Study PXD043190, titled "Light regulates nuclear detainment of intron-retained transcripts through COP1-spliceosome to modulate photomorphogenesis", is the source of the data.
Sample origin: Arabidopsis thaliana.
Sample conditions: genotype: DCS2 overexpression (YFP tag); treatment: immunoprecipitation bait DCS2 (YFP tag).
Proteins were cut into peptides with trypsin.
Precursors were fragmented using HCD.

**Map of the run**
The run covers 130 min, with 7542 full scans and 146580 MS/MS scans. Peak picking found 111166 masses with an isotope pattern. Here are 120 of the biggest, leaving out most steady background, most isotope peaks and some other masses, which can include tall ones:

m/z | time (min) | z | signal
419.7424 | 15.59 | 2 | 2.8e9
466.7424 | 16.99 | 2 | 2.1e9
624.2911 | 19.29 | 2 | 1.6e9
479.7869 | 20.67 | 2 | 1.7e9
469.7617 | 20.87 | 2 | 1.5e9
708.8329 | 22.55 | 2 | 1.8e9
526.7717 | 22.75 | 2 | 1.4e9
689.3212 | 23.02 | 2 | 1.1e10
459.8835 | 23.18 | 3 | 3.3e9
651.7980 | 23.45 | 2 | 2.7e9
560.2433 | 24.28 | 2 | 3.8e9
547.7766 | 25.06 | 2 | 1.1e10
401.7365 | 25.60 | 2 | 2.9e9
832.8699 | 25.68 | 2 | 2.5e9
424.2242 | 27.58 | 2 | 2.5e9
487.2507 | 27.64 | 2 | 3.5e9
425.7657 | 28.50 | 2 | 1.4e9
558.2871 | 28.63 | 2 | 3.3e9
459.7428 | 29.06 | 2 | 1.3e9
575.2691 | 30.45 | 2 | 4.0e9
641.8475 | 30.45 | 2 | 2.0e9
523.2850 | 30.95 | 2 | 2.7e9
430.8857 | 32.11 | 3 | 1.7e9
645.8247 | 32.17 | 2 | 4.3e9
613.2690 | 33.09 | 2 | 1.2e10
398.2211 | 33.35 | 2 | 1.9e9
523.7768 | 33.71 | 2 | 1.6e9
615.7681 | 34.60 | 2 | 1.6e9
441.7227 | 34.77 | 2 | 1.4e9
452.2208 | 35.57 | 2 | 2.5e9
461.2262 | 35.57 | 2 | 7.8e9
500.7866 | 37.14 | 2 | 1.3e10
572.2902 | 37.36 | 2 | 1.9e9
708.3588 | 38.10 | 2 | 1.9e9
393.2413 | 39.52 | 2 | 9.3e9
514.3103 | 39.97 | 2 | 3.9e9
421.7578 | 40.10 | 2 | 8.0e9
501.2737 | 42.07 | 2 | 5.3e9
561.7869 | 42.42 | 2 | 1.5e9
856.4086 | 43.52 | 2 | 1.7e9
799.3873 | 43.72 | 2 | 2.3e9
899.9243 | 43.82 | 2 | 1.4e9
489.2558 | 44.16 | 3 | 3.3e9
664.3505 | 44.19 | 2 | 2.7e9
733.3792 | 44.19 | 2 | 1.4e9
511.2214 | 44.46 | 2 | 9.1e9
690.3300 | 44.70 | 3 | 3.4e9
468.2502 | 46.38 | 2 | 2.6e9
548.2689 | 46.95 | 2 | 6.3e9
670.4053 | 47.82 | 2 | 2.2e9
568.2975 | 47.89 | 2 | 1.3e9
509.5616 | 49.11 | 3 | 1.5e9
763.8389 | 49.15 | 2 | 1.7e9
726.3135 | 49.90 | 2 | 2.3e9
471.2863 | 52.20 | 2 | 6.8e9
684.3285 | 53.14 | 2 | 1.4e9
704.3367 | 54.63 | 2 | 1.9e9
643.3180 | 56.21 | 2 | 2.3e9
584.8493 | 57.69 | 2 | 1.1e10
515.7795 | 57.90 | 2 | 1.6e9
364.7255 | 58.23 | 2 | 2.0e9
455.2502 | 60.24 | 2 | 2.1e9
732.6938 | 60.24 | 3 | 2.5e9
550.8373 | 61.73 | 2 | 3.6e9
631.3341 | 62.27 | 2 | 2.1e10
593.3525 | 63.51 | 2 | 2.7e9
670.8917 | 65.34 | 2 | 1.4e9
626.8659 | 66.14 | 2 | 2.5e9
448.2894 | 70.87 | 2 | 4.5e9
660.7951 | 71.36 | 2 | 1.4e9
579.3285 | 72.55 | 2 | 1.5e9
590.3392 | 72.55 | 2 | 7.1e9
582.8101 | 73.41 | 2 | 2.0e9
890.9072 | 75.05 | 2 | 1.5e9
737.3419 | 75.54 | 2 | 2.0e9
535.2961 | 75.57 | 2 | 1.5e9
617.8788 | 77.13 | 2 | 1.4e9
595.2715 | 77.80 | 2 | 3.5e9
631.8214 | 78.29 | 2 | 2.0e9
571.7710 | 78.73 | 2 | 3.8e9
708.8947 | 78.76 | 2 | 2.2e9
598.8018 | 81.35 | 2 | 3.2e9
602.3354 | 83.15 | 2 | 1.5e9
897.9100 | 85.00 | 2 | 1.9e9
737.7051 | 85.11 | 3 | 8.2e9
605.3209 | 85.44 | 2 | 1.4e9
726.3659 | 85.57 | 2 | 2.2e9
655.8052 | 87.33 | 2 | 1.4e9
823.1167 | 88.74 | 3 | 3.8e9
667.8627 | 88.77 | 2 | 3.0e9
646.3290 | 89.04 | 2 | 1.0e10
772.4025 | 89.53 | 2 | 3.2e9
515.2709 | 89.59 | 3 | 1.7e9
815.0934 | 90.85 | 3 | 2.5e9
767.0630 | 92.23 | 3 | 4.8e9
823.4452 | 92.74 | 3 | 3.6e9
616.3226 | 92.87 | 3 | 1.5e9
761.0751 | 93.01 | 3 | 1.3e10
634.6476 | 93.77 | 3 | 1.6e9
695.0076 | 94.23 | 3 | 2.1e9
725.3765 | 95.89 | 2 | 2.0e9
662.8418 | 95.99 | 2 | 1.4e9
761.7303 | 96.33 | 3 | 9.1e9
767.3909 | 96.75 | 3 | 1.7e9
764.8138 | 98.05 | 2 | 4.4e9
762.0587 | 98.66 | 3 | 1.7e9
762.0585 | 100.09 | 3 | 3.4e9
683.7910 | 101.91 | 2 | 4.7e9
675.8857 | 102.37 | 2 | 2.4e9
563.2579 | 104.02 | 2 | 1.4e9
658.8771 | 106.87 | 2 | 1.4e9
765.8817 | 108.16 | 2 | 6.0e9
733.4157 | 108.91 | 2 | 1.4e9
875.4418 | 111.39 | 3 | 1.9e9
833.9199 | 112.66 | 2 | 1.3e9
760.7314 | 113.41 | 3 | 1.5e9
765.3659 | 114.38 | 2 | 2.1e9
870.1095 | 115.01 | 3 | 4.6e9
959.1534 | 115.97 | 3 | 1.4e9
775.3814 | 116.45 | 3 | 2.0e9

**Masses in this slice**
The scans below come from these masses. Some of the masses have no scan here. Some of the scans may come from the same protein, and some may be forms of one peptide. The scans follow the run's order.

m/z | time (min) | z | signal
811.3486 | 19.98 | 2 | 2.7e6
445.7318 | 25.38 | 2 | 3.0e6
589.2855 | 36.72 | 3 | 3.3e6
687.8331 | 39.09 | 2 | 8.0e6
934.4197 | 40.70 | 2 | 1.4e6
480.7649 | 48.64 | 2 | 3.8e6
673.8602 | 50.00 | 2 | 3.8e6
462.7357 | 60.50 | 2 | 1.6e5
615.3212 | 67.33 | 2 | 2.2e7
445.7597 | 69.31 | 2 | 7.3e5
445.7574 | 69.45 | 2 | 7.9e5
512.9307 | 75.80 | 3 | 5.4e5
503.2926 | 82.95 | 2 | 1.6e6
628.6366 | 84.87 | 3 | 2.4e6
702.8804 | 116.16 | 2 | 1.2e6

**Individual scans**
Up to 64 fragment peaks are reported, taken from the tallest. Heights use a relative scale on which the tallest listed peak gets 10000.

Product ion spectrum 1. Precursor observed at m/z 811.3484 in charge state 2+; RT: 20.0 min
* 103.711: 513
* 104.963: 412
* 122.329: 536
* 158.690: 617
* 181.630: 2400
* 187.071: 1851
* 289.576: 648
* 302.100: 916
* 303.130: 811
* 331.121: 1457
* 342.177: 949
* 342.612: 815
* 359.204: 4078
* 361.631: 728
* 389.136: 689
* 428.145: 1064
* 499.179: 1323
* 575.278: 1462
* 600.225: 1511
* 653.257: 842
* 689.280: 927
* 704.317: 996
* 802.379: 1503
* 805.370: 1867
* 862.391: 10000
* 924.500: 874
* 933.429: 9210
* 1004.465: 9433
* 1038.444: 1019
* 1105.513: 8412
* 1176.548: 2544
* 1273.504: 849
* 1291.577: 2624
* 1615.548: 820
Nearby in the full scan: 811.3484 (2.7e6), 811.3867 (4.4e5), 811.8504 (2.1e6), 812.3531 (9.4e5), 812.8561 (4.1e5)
Candidate sequences:
1) GSGEDATAAGTESEPSR: 99%
Protein: Thioredoxin H2 (TRX2, Q38879)
Explained peaks:
* 103.711: 513 unknown
* 104.963: 412 unknown
* 122.329: 536 unknown
* 158.690: 617 unknown
* 181.630: 2400 unknown
* 187.071: 1851 int(GE)
* 289.576: 648 unknown
* 302.100: 916 int(GED)
* 303.130: 811 unknown
* 331.121: 1457 unknown
* 342.177: 949 y3-NH3
* 342.612: 815 unknown
* 359.204: 4078 y3
* 361.631: 728 unknown
* 389.136: 689 unknown
* 428.145: 1064 b5-H2O
* 499.179: 1323 b6-H2O
* 575.278: 1462 y5
* 600.225: 1511 b7-H2O
* 653.257: 842 unknown
* 689.280: 927 b8
* 704.317: 996 y6
* 802.379: 1503 unknown
* 805.370: 1867 y7
* 862.391: 10000 y8
* 924.500: 874 unknown
* 933.429: 9210 y9
* 1004.465: 9433 y10
* 1038.444: 1019 unknown
* 1105.513: 8412 y11
* 1176.548: 2544 y12
* 1273.504: 849 unknown
* 1291.577: 2624 y13
* 1615.548: 820 unknown

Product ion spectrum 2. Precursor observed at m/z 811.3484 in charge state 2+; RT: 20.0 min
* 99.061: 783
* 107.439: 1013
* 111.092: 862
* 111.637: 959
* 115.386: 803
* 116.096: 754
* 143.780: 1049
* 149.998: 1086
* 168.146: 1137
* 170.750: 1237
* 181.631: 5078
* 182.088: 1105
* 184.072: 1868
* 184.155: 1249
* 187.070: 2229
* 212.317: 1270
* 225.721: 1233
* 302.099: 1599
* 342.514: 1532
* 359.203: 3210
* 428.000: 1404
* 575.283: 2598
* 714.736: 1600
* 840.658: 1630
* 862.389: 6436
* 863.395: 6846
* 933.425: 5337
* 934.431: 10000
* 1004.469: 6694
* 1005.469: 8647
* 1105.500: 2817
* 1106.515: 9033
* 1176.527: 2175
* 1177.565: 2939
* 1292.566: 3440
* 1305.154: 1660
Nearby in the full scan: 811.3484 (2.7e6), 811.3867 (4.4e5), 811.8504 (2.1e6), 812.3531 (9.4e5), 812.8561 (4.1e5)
The same precursor as scan 1 and at about the same time. The peaks in common include scan 1's y3, y5, y8, y9, y10, y11 and y12.
Candidate sequences:
1) GSGEDATAAGTESEPSR: 90%
Protein: Thioredoxin H2 (TRX2, Q38879)
Explained peaks:
* 99.061: 783 unknown
* 107.439: 1013 unknown
* 111.092: 862 unknown
* 111.637: 959 unknown
* 115.386: 803 unknown
* 116.096: 754 unknown
* 143.780: 1049 unknown
* 149.998: 1086 unknown
* 168.146: 1137 unknown
* 170.750: 1237 unknown
* 181.631: 5078 unknown
* 182.088: 1105 unknown
* 184.072: 1868 b3-H2O
* 184.155: 1249 unknown
* 187.070: 2229 unknown
* 212.317: 1270 unknown
* 225.721: 1233 unknown
* 302.099: 1599 int(GED)
* 342.514: 1532 unknown
* 359.203: 3210 y3
* 428.000: 1404 unknown
* 575.283: 2598 y5
* 714.736: 1600 unknown
* 840.658: 1630 unknown
* 862.389: 6436 y8
* 863.395: 6846 y8 isotope
* 933.425: 5337 y9
* 934.431: 10000 unknown
* 1004.469: 6694 y10
* 1005.469: 8647 unknown
* 1105.500: 2817 y11
* 1106.515: 9033 unknown
* 1176.527: 2175 y12
* 1177.565: 2939 unknown
* 1292.566: 3440 unknown
* 1305.154: 1660 unknown

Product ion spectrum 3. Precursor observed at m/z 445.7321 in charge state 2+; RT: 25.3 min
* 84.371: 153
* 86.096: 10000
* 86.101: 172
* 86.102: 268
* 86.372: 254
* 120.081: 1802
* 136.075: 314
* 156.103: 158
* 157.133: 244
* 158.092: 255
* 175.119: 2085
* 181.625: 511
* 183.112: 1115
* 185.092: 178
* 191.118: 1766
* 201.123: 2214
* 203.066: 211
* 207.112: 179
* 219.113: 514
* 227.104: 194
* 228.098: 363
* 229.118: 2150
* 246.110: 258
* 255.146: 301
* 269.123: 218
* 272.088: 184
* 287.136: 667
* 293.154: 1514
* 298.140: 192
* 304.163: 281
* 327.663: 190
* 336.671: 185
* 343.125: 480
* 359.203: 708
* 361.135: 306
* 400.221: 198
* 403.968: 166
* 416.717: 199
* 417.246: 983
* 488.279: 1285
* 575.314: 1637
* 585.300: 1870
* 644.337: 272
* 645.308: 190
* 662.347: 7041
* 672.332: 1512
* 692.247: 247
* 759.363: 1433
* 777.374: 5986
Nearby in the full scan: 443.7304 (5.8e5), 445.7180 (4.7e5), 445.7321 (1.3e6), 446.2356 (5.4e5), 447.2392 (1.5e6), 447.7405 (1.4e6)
Candidate sequences:
1) IDSSAIER: 99%
Protein: Histidine--tRNA ligase, cytoplasmic (At3g02760, F4IYF8)
Explained peaks:
* 84.371: 153 unknown
* 86.096: 10000 imm. L/I
* 86.101: 172 unknown
* 86.102: 268 unknown
* 86.372: 254 unknown
* 120.081: 1802 unknown
* 136.075: 314 unknown
* 156.103: 158 unknown
* 157.133: 244 unknown
* 158.092: 255 y1-NH3
* 175.119: 2085 y1
* 181.625: 511 unknown
* 183.112: 1115 unknown
* 185.092: 178 unknown
* 191.118: 1766 unknown
* 201.123: 2214 a2
* 203.066: 211 int(DS)
* 207.112: 179 unknown
* 219.113: 514 unknown
* 227.104: 194 unknown
* 228.098: 363 int(SSA-H2O)
* 229.118: 2150 b2
* 246.110: 258 int(SSA)
* 255.146: 301 unknown
* 269.123: 218 unknown
* 272.088: 184 unknown
* 287.136: 667 y2-NH3
* 293.154: 1514 unknown
* 298.140: 192 b3-H2O
* 304.163: 281 y2
* 327.663: 190 unknown
* 336.671: 185 unknown
* 343.125: 480 unknown
* 359.203: 708 unknown
* 361.135: 306 int(DSSA)
* 400.221: 198 y3-NH3
* 403.968: 166 unknown
* 416.717: 199 unknown
* 417.246: 983 y3
* 488.279: 1285 y4
* 575.314: 1637 y5
* 585.300: 1870 unknown
* 644.337: 272 y6-H2O
* 645.308: 190 unknown
* 662.347: 7041 y6
* 672.332: 1512 unknown
* 692.247: 247 unknown
* 759.363: 1433 y7-H2O
* 777.374: 5986 y7

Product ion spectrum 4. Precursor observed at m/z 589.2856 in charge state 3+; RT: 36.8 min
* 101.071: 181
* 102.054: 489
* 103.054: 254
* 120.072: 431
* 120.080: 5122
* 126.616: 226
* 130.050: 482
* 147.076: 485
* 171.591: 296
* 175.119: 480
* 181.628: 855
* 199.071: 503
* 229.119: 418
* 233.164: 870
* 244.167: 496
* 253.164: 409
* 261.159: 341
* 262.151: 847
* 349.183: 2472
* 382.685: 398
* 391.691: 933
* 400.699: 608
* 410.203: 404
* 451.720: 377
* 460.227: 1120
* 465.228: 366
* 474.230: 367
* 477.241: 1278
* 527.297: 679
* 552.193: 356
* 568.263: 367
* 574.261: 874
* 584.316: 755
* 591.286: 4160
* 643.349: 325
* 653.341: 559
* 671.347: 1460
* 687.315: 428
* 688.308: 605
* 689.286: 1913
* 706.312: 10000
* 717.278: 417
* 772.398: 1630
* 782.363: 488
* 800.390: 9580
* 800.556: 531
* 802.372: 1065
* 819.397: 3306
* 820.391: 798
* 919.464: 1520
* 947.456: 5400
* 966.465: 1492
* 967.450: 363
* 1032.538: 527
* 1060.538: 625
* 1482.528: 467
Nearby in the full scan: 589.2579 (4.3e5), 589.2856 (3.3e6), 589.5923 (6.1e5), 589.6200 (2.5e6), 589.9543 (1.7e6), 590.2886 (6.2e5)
Candidate sequences:
1) LRQEGSEFLDNQSSR: 99%
Protein: Histidine--tRNA ligase, cytoplasmic (At3g02760, F4IYF8)
Explained peaks:
* 101.071: 181 imm. Q
* 102.054: 489 imm. E
* 103.054: 254 unknown
* 120.072: 431 unknown
* 120.080: 5122 imm. F
* 126.616: 226 unknown
* 130.050: 482 unknown
* 147.076: 485 unknown
* 171.591: 296 unknown
* 175.119: 480 y1
* 181.628: 855 unknown
* 199.071: 503 unknown
* 229.119: 418 int(LD)
* 233.164: 870 int(FL-CO)
* 244.167: 496 unknown
* 253.164: 409 b2-NH3
* 261.159: 341 int(FL)
* 262.151: 847 y2
* 349.183: 2472 y3
* 382.685: 398 unknown
* 391.691: 933 b7-H2O 2+
* 400.699: 608 b7 2+
* 410.203: 404 y7 2+
* 451.720: 377 unknown
* 460.227: 1120 unknown
* 465.228: 366 b8-H2O 2+
* 474.230: 367 b8 2+
* 477.241: 1278 y4
* 527.297: 679 b4
* 552.193: 356 unknown
* 568.263: 367 unknown
* 574.261: 874 y5-NH3
* 584.316: 755 b5
* 591.286: 4160 y5
* 643.349: 325 a6
* 653.341: 559 b6-H2O
* 671.347: 1460 b6
* 687.315: 428 unknown
* 688.308: 605 y6-H2O
* 689.286: 1913 y6-NH3
* 706.312: 10000 y6
* 717.278: 417 unknown
* 772.398: 1630 a7
* 782.363: 488 unknown
* 800.390: 9580 b7
* 800.556: 531 unknown
* 802.372: 1065 y7-NH3
* 819.397: 3306 y7
* 820.391: 798 unknown
* 919.464: 1520 a8
* 947.456: 5400 b8
* 966.465: 1492 y8
* 967.450: 363 unknown
* 1032.538: 527 unknown
* 1060.538: 625 b9
* 1482.528: 467 unknown

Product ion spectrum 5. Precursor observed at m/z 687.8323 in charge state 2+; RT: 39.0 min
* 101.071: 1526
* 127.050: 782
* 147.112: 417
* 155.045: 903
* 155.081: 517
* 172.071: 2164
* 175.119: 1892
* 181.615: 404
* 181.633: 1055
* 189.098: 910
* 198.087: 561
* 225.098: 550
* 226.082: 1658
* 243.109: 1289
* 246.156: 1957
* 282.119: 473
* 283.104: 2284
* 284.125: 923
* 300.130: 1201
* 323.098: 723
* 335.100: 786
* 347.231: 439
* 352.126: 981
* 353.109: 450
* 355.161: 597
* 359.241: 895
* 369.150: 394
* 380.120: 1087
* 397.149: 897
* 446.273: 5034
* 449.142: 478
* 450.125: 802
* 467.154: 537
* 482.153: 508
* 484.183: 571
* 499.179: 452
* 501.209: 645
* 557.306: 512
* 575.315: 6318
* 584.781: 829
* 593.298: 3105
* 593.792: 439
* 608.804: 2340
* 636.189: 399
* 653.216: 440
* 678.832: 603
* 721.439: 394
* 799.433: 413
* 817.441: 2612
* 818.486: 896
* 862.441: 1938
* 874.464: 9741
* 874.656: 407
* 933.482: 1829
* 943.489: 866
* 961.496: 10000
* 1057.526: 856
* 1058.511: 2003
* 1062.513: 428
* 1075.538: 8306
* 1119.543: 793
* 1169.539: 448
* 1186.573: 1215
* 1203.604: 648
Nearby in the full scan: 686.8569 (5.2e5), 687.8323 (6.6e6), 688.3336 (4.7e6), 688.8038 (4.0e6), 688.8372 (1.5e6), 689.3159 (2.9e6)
Candidate sequences:
1) GNQNSGEIESLAR: 99%
Protein: Cysteine proteinase inhibitor 3 (CYS3, Q41906)
Explained peaks:
* 101.071: 1526 imm. Q
* 127.050: 782 unknown
* 147.112: 417 unknown
* 155.045: 903 b2-NH3
* 155.081: 517 unknown
* 172.071: 2164 b2
* 175.119: 1892 y1
* 181.615: 404 unknown
* 181.633: 1055 unknown
* 189.098: 910 unknown
* 198.087: 561 unknown
* 225.098: 550 unknown
* 226.082: 1658 unknown
* 243.109: 1289 int(NQ)
* 246.156: 1957 y2
* 282.119: 473 b3-H2O
* 283.104: 2284 b3-NH3
* 284.125: 923 unknown
* 300.130: 1201 b3
* 323.098: 723 unknown
* 335.100: 786 unknown
* 347.231: 439 unknown
* 352.126: 981 unknown
* 353.109: 450 unknown
* 355.161: 597 unknown
* 359.241: 895 y3
* 369.150: 394 unknown
* 380.120: 1087 unknown
* 397.149: 897 b4-NH3
* 446.273: 5034 y4
* 449.142: 478 unknown
* 450.125: 802 unknown
* 467.154: 537 unknown
* 482.153: 508 unknown
* 484.183: 571 b5-NH3
* 499.179: 452 unknown
* 501.209: 645 b5
* 557.306: 512 y5-H2O
* 575.315: 6318 y5
* 584.781: 829 unknown
* 593.298: 3105 y11-H2O 2+
* 593.792: 439 y11-NH3 2+
* 608.804: 2340 unknown
* 636.189: 399 unknown
* 653.216: 440 unknown
* 678.832: 603 prec-H2O 2+
* 721.439: 394 unknown
* 799.433: 413 y7-H2O
* 817.441: 2612 y7
* 818.486: 896 unknown
* 862.441: 1938 unknown
* 874.464: 9741 y8
* 874.656: 407 unknown
* 933.482: 1829 unknown
* 943.489: 866 y9-H2O
* 961.496: 10000 y9
* 1057.526: 856 y10-H2O
* 1058.511: 2003 y10-NH3
* 1062.513: 428 unknown
* 1075.538: 8306 y10
* 1119.543: 793 unknown
* 1169.539: 448 unknown
* 1186.573: 1215 y11-NH3
* 1203.604: 648 y11

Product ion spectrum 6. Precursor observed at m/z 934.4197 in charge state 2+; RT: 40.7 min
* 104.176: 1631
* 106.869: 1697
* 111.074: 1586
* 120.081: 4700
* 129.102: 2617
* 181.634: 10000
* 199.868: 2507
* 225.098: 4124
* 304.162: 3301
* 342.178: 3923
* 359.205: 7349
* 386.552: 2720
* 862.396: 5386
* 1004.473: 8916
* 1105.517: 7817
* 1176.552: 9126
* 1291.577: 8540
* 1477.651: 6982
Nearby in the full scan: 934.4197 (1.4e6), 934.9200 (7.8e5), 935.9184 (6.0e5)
Against scan 1, this peptide measures about 246.14 Da heavier. Recurring here: that scan's y3, y8, y10, y11, y12 and y13.
Candidate sequences:
1) VFGSGEDATAAGTESEPSR: 90%
Protein: Thioredoxin H2 (TRX2, Q38879)
Explained peaks:
* 104.176: 1631 unknown
* 106.869: 1697 unknown
* 111.074: 1586 unknown
* 120.081: 4700 imm. F
* 129.102: 2617 unknown
* 181.634: 10000 unknown
* 199.868: 2507 unknown
* 225.098: 4124 unknown
* 304.162: 3301 b3
* 342.178: 3923 y3-NH3
* 359.205: 7349 y3
* 386.552: 2720 unknown
* 862.396: 5386 y8
* 1004.473: 8916 y10
* 1105.517: 7817 y11
* 1176.552: 9126 y12
* 1291.577: 8540 y13
* 1477.651: 6982 y15

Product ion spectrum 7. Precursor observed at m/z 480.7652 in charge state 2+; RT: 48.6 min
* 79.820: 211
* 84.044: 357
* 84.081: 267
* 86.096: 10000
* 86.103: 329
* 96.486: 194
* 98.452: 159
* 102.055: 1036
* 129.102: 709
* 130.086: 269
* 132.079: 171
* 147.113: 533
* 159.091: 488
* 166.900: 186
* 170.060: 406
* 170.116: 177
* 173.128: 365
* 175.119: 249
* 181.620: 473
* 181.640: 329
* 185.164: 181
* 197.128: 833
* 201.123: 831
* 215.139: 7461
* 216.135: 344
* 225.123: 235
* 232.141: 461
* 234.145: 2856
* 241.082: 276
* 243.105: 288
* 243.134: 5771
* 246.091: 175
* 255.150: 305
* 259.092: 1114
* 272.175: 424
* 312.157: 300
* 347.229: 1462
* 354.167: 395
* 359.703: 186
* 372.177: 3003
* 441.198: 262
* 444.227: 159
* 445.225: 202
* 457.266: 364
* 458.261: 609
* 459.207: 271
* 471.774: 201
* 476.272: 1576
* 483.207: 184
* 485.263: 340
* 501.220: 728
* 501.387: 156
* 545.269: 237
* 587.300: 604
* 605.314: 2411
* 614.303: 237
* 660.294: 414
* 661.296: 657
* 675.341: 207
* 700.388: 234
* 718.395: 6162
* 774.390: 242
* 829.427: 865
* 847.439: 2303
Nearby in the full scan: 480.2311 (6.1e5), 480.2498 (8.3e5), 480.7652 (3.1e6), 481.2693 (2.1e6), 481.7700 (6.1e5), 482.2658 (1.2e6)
Candidate sequences:
1) LEIEEISK: 85%
2) LEIEELSK: 15%
Protein: Histidine--tRNA ligase, cytoplasmic (At3g02760, F4IYF8) (or a close relative)
Explained peaks (top candidate):
* 79.820: 211 unknown
* 84.044: 357 imm. E-H2O
* 84.081: 267 imm. K-NH3
* 86.096: 10000 imm. L/I
* 86.103: 329 unknown
* 96.486: 194 unknown
* 98.452: 159 unknown
* 102.055: 1036 imm. E
* 129.102: 709 y1-H2O
* 130.086: 269 y1-NH3
* 132.079: 171 unknown
* 147.113: 533 y1
* 159.091: 488 unknown
* 166.900: 186 unknown
* 170.060: 406 unknown
* 170.116: 177 unknown
* 173.128: 365 int(IS-CO)
* 175.119: 249 unknown
* 181.620: 473 unknown
* 181.640: 329 unknown
* 185.164: 181 unknown
* 197.128: 833 unknown
* 201.123: 831 int(IS)
* 215.139: 7461 a2
* 216.135: 344 y2-H2O
* 225.123: 235 b2-H2O
* 232.141: 461 unknown
* 234.145: 2856 y2
* 241.082: 276 int(EE-H2O)
* 243.105: 288 unknown
* 243.134: 5771 b2
* 246.091: 175 unknown
* 255.150: 305 unknown
* 259.092: 1114 int(EE)
* 272.175: 424 unknown
* 312.157: 300 unknown
* 347.229: 1462 y3
* 354.167: 395 int(EIE-H2O)
* 359.703: 186 y6 2+
* 372.177: 3003 int(EIE)
* 441.198: 262 unknown
* 444.227: 159 unknown
* 445.225: 202 unknown
* 457.266: 364 a4
* 458.261: 609 y4-H2O
* 459.207: 271 int(EEIS)
* 471.774: 201 unknown
* 476.272: 1576 y4
* 483.207: 184 unknown
* 485.263: 340 b4
* 501.220: 728 int(EIEE)
* 501.387: 156 unknown
* 545.269: 237 unknown
* 587.300: 604 y5-H2O
* 605.314: 2411 y5
* 614.303: 237 b5
* 660.294: 414 unknown
* 661.296: 657 unknown
* 675.341: 207 unknown
* 700.388: 234 y6-H2O
* 718.395: 6162 y6
* 774.390: 242 unknown
* 829.427: 865 y7-H2O
* 847.439: 2303 y7

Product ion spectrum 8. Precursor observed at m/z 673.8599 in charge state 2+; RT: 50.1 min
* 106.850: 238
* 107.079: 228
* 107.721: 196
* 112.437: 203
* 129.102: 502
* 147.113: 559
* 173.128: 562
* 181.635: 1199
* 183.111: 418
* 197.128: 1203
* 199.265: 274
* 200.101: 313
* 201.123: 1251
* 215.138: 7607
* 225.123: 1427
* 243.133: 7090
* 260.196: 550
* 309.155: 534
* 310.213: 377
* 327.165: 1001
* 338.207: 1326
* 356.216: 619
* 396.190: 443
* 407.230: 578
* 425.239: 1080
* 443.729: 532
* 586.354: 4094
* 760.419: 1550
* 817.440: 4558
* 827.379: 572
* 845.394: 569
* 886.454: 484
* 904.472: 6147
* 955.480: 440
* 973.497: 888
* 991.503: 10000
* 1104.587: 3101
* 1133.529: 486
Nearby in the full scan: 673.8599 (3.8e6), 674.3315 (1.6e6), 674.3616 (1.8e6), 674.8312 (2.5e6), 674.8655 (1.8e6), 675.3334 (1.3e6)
Candidate sequences:
1) ELLSSGSSPTQLK: 99%
Protein: Probable eukaryotic translation initiation factor 5-1 (At1g36730, Q9C8F1)
Explained peaks:
* 106.850: 238 unknown
* 107.079: 228 unknown
* 107.721: 196 unknown
* 112.437: 203 unknown
* 129.102: 502 y1-H2O
* 147.113: 559 y1
* 173.128: 562 int(LS-CO)
* 181.635: 1199 unknown
* 183.111: 418 int(LS-H2O)
* 197.128: 1203 unknown
* 199.265: 274 unknown
* 200.101: 313 unknown
* 201.123: 1251 int(LS)
* 215.138: 7607 a2
* 225.123: 1427 b2-H2O
* 243.133: 7090 b2
* 260.196: 550 y2
* 309.155: 534 int(PTQ-H2O)
* 310.213: 377 unknown
* 327.165: 1001 int(PTQ)
* 338.207: 1326 b3-H2O
* 356.216: 619 b3
* 396.190: 443 unknown
* 407.230: 578 unknown
* 425.239: 1080 b4-H2O
* 443.729: 532 y9-H2O 2+
* 586.354: 4094 y5
* 760.419: 1550 y7
* 817.440: 4558 y8
* 827.379: 572 unknown
* 845.394: 569 unknown
* 886.454: 484 y9-H2O
* 904.472: 6147 y9
* 955.480: 440 unknown
* 973.497: 888 y10-H2O
* 991.503: 10000 y10
* 1104.587: 3101 y11
* 1133.529: 486 unknown

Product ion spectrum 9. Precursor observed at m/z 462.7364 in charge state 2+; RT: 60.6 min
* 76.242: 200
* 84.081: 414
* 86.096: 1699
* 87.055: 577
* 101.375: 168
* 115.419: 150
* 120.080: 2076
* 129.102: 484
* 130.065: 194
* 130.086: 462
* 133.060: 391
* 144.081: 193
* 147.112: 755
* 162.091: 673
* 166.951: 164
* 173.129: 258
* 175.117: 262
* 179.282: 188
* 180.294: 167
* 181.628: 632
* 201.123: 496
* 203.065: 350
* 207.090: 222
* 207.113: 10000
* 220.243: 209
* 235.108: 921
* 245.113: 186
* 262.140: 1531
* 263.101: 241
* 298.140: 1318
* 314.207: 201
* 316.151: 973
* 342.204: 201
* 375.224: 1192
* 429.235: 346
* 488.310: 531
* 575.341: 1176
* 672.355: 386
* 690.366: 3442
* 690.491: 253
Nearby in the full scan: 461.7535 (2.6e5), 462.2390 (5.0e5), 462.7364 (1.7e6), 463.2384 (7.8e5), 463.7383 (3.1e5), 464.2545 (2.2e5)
Candidate sequences:
1) SFDSLLDK: 99%
Protein: Histidine--tRNA ligase, cytoplasmic (At3g02760, F4IYF8)
Explained peaks:
* 76.242: 200 unknown
* 84.081: 414 imm. K-NH3
* 86.096: 1699 imm. L/I
* 87.055: 577 unknown
* 101.375: 168 unknown
* 115.419: 150 unknown
* 120.080: 2076 imm. F
* 129.102: 484 y1-H2O
* 130.065: 194 unknown
* 130.086: 462 y1-NH3
* 133.060: 391 unknown
* 144.081: 193 unknown
* 147.112: 755 y1
* 162.091: 673 unknown
* 166.951: 164 unknown
* 173.129: 258 int(SL-CO)
* 175.117: 262 unknown
* 179.282: 188 unknown
* 180.294: 167 unknown
* 181.628: 632 unknown
* 201.123: 496 int(SL)
* 203.065: 350 int(DS)
* 207.090: 222 unknown
* 207.113: 10000 a2
* 220.243: 209 unknown
* 235.108: 921 b2
* 245.113: 186 y2-NH3
* 262.140: 1531 y2
* 263.101: 241 int(FD)
* 298.140: 1318 int(DSL-H2O)
* 314.207: 201 int(SLL)
* 316.151: 973 int(DSL)
* 342.204: 201 int(LLD)
* 375.224: 1192 y3
* 429.235: 346 int(DSLL)
* 488.310: 531 y4
* 575.341: 1176 y5
* 672.355: 386 y6-H2O
* 690.366: 3442 y6
* 690.491: 253 unknown

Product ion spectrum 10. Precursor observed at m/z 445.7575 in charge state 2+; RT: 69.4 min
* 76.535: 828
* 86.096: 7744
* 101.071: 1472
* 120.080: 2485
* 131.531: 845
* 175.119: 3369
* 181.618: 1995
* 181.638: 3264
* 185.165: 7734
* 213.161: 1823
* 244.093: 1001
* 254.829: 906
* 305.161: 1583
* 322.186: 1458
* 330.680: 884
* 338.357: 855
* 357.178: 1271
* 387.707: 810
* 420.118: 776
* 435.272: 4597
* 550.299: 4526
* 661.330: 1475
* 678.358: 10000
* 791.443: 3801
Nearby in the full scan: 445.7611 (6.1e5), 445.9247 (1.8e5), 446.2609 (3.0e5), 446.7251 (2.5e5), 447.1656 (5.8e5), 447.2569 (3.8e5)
Candidate sequences:
1) VLQDLFR: 99%
Protein: Ferrochelatase-1, chloroplastic/mitochondrial (FC1, P42043)
Explained peaks:
* 76.535: 828 unknown
* 86.096: 7744 imm. L/I
* 101.071: 1472 imm. Q
* 120.080: 2485 imm. F
* 131.531: 845 unknown
* 175.119: 3369 y1
* 181.618: 1995 unknown
* 181.638: 3264 unknown
* 185.165: 7734 a2
* 213.161: 1823 b2
* 244.093: 1001 int(QD)
* 254.829: 906 unknown
* 305.161: 1583 y2-NH3
* 322.186: 1458 y2
* 330.680: 884 y5-H2O 2+
* 338.357: 855 unknown
* 357.178: 1271 int(LQD)
* 387.707: 810 y6-NH3 2+
* 420.118: 776 unknown
* 435.272: 4597 y3
* 550.299: 4526 y4
* 661.330: 1475 y5-NH3
* 678.358: 10000 y5
* 791.443: 3801 y6

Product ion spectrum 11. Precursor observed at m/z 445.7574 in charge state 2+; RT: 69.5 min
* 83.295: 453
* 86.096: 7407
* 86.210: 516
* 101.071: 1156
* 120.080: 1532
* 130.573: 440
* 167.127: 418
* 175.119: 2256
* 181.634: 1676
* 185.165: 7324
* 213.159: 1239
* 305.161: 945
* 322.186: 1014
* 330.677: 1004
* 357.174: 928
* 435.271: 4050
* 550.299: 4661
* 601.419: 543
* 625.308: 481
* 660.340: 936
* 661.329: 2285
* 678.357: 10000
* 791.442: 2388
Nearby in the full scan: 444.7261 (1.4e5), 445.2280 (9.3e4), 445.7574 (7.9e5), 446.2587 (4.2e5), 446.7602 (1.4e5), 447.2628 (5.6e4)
Same precursor as scan 10 and at about the same time. The peaks in common include scan 10's b2, y1, y2, y3, y4, y5 and y6.
Candidate sequences:
1) VLQDLFR: 99%
Protein: Ferrochelatase-1, chloroplastic/mitochondrial (FC1, P42043)
Explained peaks:
* 83.295: 453 unknown
* 86.096: 7407 imm. L/I
* 86.210: 516 unknown
* 101.071: 1156 imm. Q
* 120.080: 1532 imm. F
* 130.573: 440 unknown
* 167.127: 418 unknown
* 175.119: 2256 y1
* 181.634: 1676 unknown
* 185.165: 7324 a2
* 213.159: 1239 b2
* 305.161: 945 y2-NH3
* 322.186: 1014 y2
* 330.677: 1004 y5-H2O 2+
* 357.174: 928 int(LQD)
* 435.271: 4050 y3
* 550.299: 4661 y4
* 601.419: 543 unknown
* 625.308: 481 unknown
* 660.340: 936 y5-H2O
* 661.329: 2285 y5-NH3
* 678.357: 10000 y5
* 791.442: 2388 y6

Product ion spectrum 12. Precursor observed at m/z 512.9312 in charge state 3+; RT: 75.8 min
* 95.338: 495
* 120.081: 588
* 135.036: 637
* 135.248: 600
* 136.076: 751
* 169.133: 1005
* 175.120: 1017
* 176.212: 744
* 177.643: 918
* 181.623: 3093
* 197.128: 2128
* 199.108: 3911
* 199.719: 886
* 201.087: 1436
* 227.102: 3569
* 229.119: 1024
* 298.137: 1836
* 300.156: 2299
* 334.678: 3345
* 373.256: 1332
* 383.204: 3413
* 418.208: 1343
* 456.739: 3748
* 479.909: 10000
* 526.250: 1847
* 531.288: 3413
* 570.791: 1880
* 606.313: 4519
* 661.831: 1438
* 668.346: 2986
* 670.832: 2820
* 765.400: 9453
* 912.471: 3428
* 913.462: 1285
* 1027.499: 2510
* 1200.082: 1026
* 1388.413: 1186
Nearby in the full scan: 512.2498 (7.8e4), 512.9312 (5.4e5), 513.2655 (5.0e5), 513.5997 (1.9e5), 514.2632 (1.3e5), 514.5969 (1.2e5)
Candidate sequences:
1) VPEALDFPHLNER: 99%
Protein: Uncharacterized protein T26I12.40 (T26I12.40, Q9M3D3)
Explained peaks:
* 95.338: 495 unknown
* 120.081: 588 imm. F
* 135.036: 637 unknown
* 135.248: 600 unknown
* 136.076: 751 unknown
* 169.133: 1005 a2
* 175.120: 1017 y1
* 176.212: 744 unknown
* 177.643: 918 unknown
* 181.623: 3093 unknown
* 197.128: 2128 b2
* 199.108: 3911 int(PE-CO)
* 199.719: 886 unknown
* 201.087: 1436 int(EA)
* 227.102: 3569 int(PE)
* 229.119: 1024 int(LD)
* 298.137: 1836 unknown
* 300.156: 2299 int(ALD)
* 334.678: 3345 y5 2+
* 373.256: 1332 unknown
* 383.204: 3413 y6 2+
* 418.208: 1343 y3
* 456.739: 3748 y7 2+
* 479.909: 10000 y12 3+
* 526.250: 1847 int(PEALD)
* 531.288: 3413 y4
* 570.791: 1880 y9 2+
* 606.313: 4519 y10 2+
* 661.831: 1438 y11-H2O 2+
* 668.346: 2986 y5
* 670.832: 2820 y11 2+
* 765.400: 9453 y6
* 912.471: 3428 y7
* 913.462: 1285 unknown
* 1027.499: 2510 y8
* 1200.082: 1026 unknown
* 1388.413: 1186 unknown

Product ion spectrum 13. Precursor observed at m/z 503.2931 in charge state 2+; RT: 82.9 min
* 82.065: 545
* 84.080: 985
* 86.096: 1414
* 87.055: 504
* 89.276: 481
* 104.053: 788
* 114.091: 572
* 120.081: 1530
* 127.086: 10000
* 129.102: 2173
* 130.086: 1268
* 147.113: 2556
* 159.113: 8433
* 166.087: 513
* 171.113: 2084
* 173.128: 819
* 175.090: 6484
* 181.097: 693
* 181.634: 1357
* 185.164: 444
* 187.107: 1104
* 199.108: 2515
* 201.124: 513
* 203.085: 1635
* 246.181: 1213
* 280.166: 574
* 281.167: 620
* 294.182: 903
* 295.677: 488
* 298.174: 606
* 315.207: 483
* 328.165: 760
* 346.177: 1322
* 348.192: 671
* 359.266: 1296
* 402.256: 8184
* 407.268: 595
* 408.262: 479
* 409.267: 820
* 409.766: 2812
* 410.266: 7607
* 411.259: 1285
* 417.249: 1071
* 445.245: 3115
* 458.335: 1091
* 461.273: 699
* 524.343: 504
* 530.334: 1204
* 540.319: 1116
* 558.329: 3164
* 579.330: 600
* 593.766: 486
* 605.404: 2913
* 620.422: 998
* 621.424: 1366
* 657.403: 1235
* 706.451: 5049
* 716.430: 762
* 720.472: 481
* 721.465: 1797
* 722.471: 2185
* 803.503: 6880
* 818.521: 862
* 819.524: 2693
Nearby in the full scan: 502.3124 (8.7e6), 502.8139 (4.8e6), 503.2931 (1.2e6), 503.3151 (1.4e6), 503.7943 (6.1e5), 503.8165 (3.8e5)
Candidate sequences:
1) AMPTFVLVK: 99%
Protein: Thioredoxin H2 (TRX2, Q38879)
Explained peaks:
* 82.065: 545 unknown
* 84.080: 985 imm. K-NH3
* 86.096: 1414 imm. L/I
* 87.055: 504 unknown
* 89.276: 481 unknown
* 104.053: 788 imm. M
* 114.091: 572 unknown
* 120.081: 1530 imm. F
* 127.086: 10000 unknown
* 129.102: 2173 y1-H2O
* 130.086: 1268 y1-NH3
* 147.113: 2556 y1
* 159.113: 8433 unknown
* 166.087: 513 unknown
* 171.113: 2084 unknown
* 173.128: 819 unknown
* 175.090: 6484 a2
* 181.097: 693 unknown
* 181.634: 1357 unknown
* 185.164: 444 unknown
* 187.107: 1104 unknown
* 199.108: 2515 unknown
* 201.124: 513 unknown
* 203.085: 1635 b2
* 246.181: 1213 y2
* 280.166: 574 unknown
* 281.167: 620 unknown
* 294.182: 903 unknown
* 295.677: 488 unknown
* 298.174: 606 unknown
* 315.207: 483 unknown
* 328.165: 760 int(PTF-H2O)
* 346.177: 1322 int(PTF)
* 348.192: 671 int(TFV)
* 359.266: 1296 y3
* 402.256: 8184 y7 2+
* 407.268: 595 unknown
* 408.262: 479 unknown
* 409.267: 820 unknown
* 409.766: 2812 unknown
* 410.266: 7607 unknown
* 411.259: 1285 unknown
* 417.249: 1071 unknown
* 445.245: 3115 int(PTFV)
* 458.335: 1091 y4
* 461.273: 699 int(TFVL)
* 524.343: 504 unknown
* 530.334: 1204 unknown
* 540.319: 1116 unknown
* 558.329: 3164 int(PTFVL)
* 579.330: 600 unknown
* 593.766: 486 unknown
* 605.404: 2913 y5
* 620.422: 998 unknown
* 621.424: 1366 unknown
* 657.403: 1235 int(PTFVLV)
* 706.451: 5049 y6
* 716.430: 762 unknown
* 720.472: 481 unknown
* 721.465: 1797 unknown
* 722.471: 2185 unknown
* 803.503: 6880 y7
* 818.521: 862 unknown
* 819.524: 2693 unknown

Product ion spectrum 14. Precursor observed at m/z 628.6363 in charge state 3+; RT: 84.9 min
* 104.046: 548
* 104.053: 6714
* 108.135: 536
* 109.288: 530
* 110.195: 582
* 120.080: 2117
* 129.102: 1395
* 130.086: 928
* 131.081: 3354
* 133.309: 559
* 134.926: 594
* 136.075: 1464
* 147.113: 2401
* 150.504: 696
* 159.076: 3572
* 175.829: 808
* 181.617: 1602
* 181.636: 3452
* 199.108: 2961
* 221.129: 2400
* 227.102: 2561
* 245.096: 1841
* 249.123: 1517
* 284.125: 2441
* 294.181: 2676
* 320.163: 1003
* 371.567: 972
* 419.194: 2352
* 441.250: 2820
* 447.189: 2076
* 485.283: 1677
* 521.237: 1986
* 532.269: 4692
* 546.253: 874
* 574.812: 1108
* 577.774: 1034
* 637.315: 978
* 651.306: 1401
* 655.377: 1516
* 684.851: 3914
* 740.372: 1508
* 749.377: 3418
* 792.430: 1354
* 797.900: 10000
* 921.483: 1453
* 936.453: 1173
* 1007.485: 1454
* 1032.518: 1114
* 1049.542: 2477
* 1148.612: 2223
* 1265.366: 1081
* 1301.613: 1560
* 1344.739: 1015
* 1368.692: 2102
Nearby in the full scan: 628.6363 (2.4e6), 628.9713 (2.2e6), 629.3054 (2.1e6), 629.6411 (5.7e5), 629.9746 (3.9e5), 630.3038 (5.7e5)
Candidate sequences:
1) SAMPEGYVQEHTIFFK: 75%
Explained peaks:
* 104.046: 548 unknown
* 104.053: 6714 imm. M
* 108.135: 536 unknown
* 109.288: 530 unknown
* 110.195: 582 unknown
* 120.080: 2117 imm. F
* 129.102: 1395 y1-H2O
* 130.086: 928 y1-NH3
* 131.081: 3354 a2
* 133.309: 559 unknown
* 134.926: 594 unknown
* 136.075: 1464 imm. Y
* 147.113: 2401 y1
* 150.504: 696 unknown
* 159.076: 3572 b2
* 175.829: 808 unknown
* 181.617: 1602 unknown
* 181.636: 3452 unknown
* 199.108: 2961 int(PE-CO)
* 221.129: 2400 y3 2+
* 227.102: 2561 int(PE)
* 245.096: 1841 unknown
* 249.123: 1517 unknown
* 284.125: 2441 int(PEG)
* 294.181: 2676 y2
* 320.163: 1003 int(GYV)
* 371.567: 972 unknown
* 419.194: 2352 unknown
* 441.250: 2820 y3
* 447.189: 2076 int(PEGY)
* 485.283: 1677 unknown
* 521.237: 1986 unknown
* 532.269: 4692 y13 3+
* 546.253: 874 int(PEGYV)
* 574.812: 1108 y9 2+
* 577.774: 1034 unknown
* 637.315: 978 unknown
* 651.306: 1401 unknown
* 655.377: 1516 y5
* 684.851: 3914 y11 2+
* 740.372: 1508 y12-H2O 2+
* 749.377: 3418 y12 2+
* 792.430: 1354 y6
* 797.900: 10000 y13 2+
* 921.483: 1453 y7
* 936.453: 1173 unknown
* 1007.485: 1454 unknown
* 1032.518: 1114 y8-NH3
* 1049.542: 2477 y8
* 1148.612: 2223 y9
* 1265.366: 1081 unknown
* 1301.613: 1560 unknown
* 1344.739: 1015 unknown
* 1368.692: 2102 y11

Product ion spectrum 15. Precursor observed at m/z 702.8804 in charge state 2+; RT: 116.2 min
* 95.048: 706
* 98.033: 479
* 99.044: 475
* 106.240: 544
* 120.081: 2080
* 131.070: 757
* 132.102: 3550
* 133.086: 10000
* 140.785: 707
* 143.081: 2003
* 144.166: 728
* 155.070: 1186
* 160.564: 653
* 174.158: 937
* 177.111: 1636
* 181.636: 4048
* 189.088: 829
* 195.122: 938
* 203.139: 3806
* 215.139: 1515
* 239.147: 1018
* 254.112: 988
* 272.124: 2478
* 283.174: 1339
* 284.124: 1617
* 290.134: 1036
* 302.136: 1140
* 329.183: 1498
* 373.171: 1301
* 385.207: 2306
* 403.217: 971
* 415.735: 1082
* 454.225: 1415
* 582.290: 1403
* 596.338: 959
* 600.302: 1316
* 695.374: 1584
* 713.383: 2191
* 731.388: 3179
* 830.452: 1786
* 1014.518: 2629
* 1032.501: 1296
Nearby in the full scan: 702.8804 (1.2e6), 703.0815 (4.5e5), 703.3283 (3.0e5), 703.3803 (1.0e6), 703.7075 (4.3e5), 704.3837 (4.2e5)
Candidate sequences:
1) STTLSQIVDSVAAL: 99%
Protein: Histidine--tRNA ligase, cytoplasmic (At3g02760, F4IYF8)
Explained peaks:
* 95.048: 706 unknown
* 98.033: 479 unknown
* 99.044: 475 unknown
* 106.240: 544 unknown
* 120.081: 2080 unknown
* 131.070: 757 unknown
* 132.102: 3550 y1
* 133.086: 10000 unknown
* 140.785: 707 unknown
* 143.081: 2003 unknown
* 144.166: 728 unknown
* 155.070: 1186 unknown
* 160.564: 653 unknown
* 174.158: 937 unknown
* 177.111: 1636 unknown
* 181.636: 4048 unknown
* 189.088: 829 b2
* 195.122: 938 unknown
* 203.139: 3806 y2
* 215.139: 1515 unknown
* 239.147: 1018 unknown
* 254.112: 988 unknown
* 272.124: 2478 b3-H2O
* 283.174: 1339 unknown
* 284.124: 1617 int(VDS-H2O)
* 290.134: 1036 b3
* 302.136: 1140 int(VDS)
* 329.183: 1498 int(LSQ)
* 373.171: 1301 int(DSVA)
* 385.207: 2306 b4-H2O
* 403.217: 971 b4
* 415.735: 1082 unknown
* 454.225: 1415 unknown
* 582.290: 1403 unknown
* 596.338: 959 unknown
* 600.302: 1316 b6-H2O
* 695.374: 1584 unknown
* 713.383: 2191 b7-H2O
* 731.388: 3179 b7
* 830.452: 1786 b8
* 1014.518: 2629 b10-H2O
* 1032.501: 1296 b10

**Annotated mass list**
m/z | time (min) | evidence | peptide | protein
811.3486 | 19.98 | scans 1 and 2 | GSGEDATAAGTESEPSR | TRX2
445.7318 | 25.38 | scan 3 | IDSSAIER | At3g02760
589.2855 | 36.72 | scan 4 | LRQEGSEFLDNQSSR | At3g02760
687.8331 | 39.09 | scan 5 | GNQNSGEIESLAR | CYS3
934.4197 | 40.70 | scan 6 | VFGSGEDATAAGTESEPSR | TRX2
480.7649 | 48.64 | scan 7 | LEIEEISK | At3g02760 (or a close relative)
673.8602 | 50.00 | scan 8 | ELLSSGSSPTQLK | At1g36730
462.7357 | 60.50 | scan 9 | SFDSLLDK | At3g02760
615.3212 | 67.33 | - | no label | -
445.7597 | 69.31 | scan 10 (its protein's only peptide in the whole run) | VLQDLFR | FC1 (rests on one peptide)
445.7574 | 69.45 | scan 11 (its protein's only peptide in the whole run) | VLQDLFR | FC1 (rests on one peptide)
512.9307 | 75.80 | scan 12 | VPEALDFPHLNER | T26I12.40
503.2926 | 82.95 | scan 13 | AMPTFVLVK | TRX2
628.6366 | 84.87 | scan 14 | SAMPEGYVQEHTIFFK (uncertain) | -
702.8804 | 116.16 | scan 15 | STTLSQIVDSVAAL | At3g02760

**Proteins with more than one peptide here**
- Scans 1, 2, 6 and 13: 3 peptides of Thioredoxin H2 (TRX2, Q38879). These scans cover residues 8-26 and 100-108 of its 133 residues.
- Scans 3, 4, 7, 9 and 15: 5 peptides of Histidine--tRNA ligase, cytoplasmic (At3g02760, F4IYF8). These scans cover residues 34-41, 142-155, 201-208, 425-432 and 672-686 of its 883 residues. 1 of the peptides could also come from a close relative.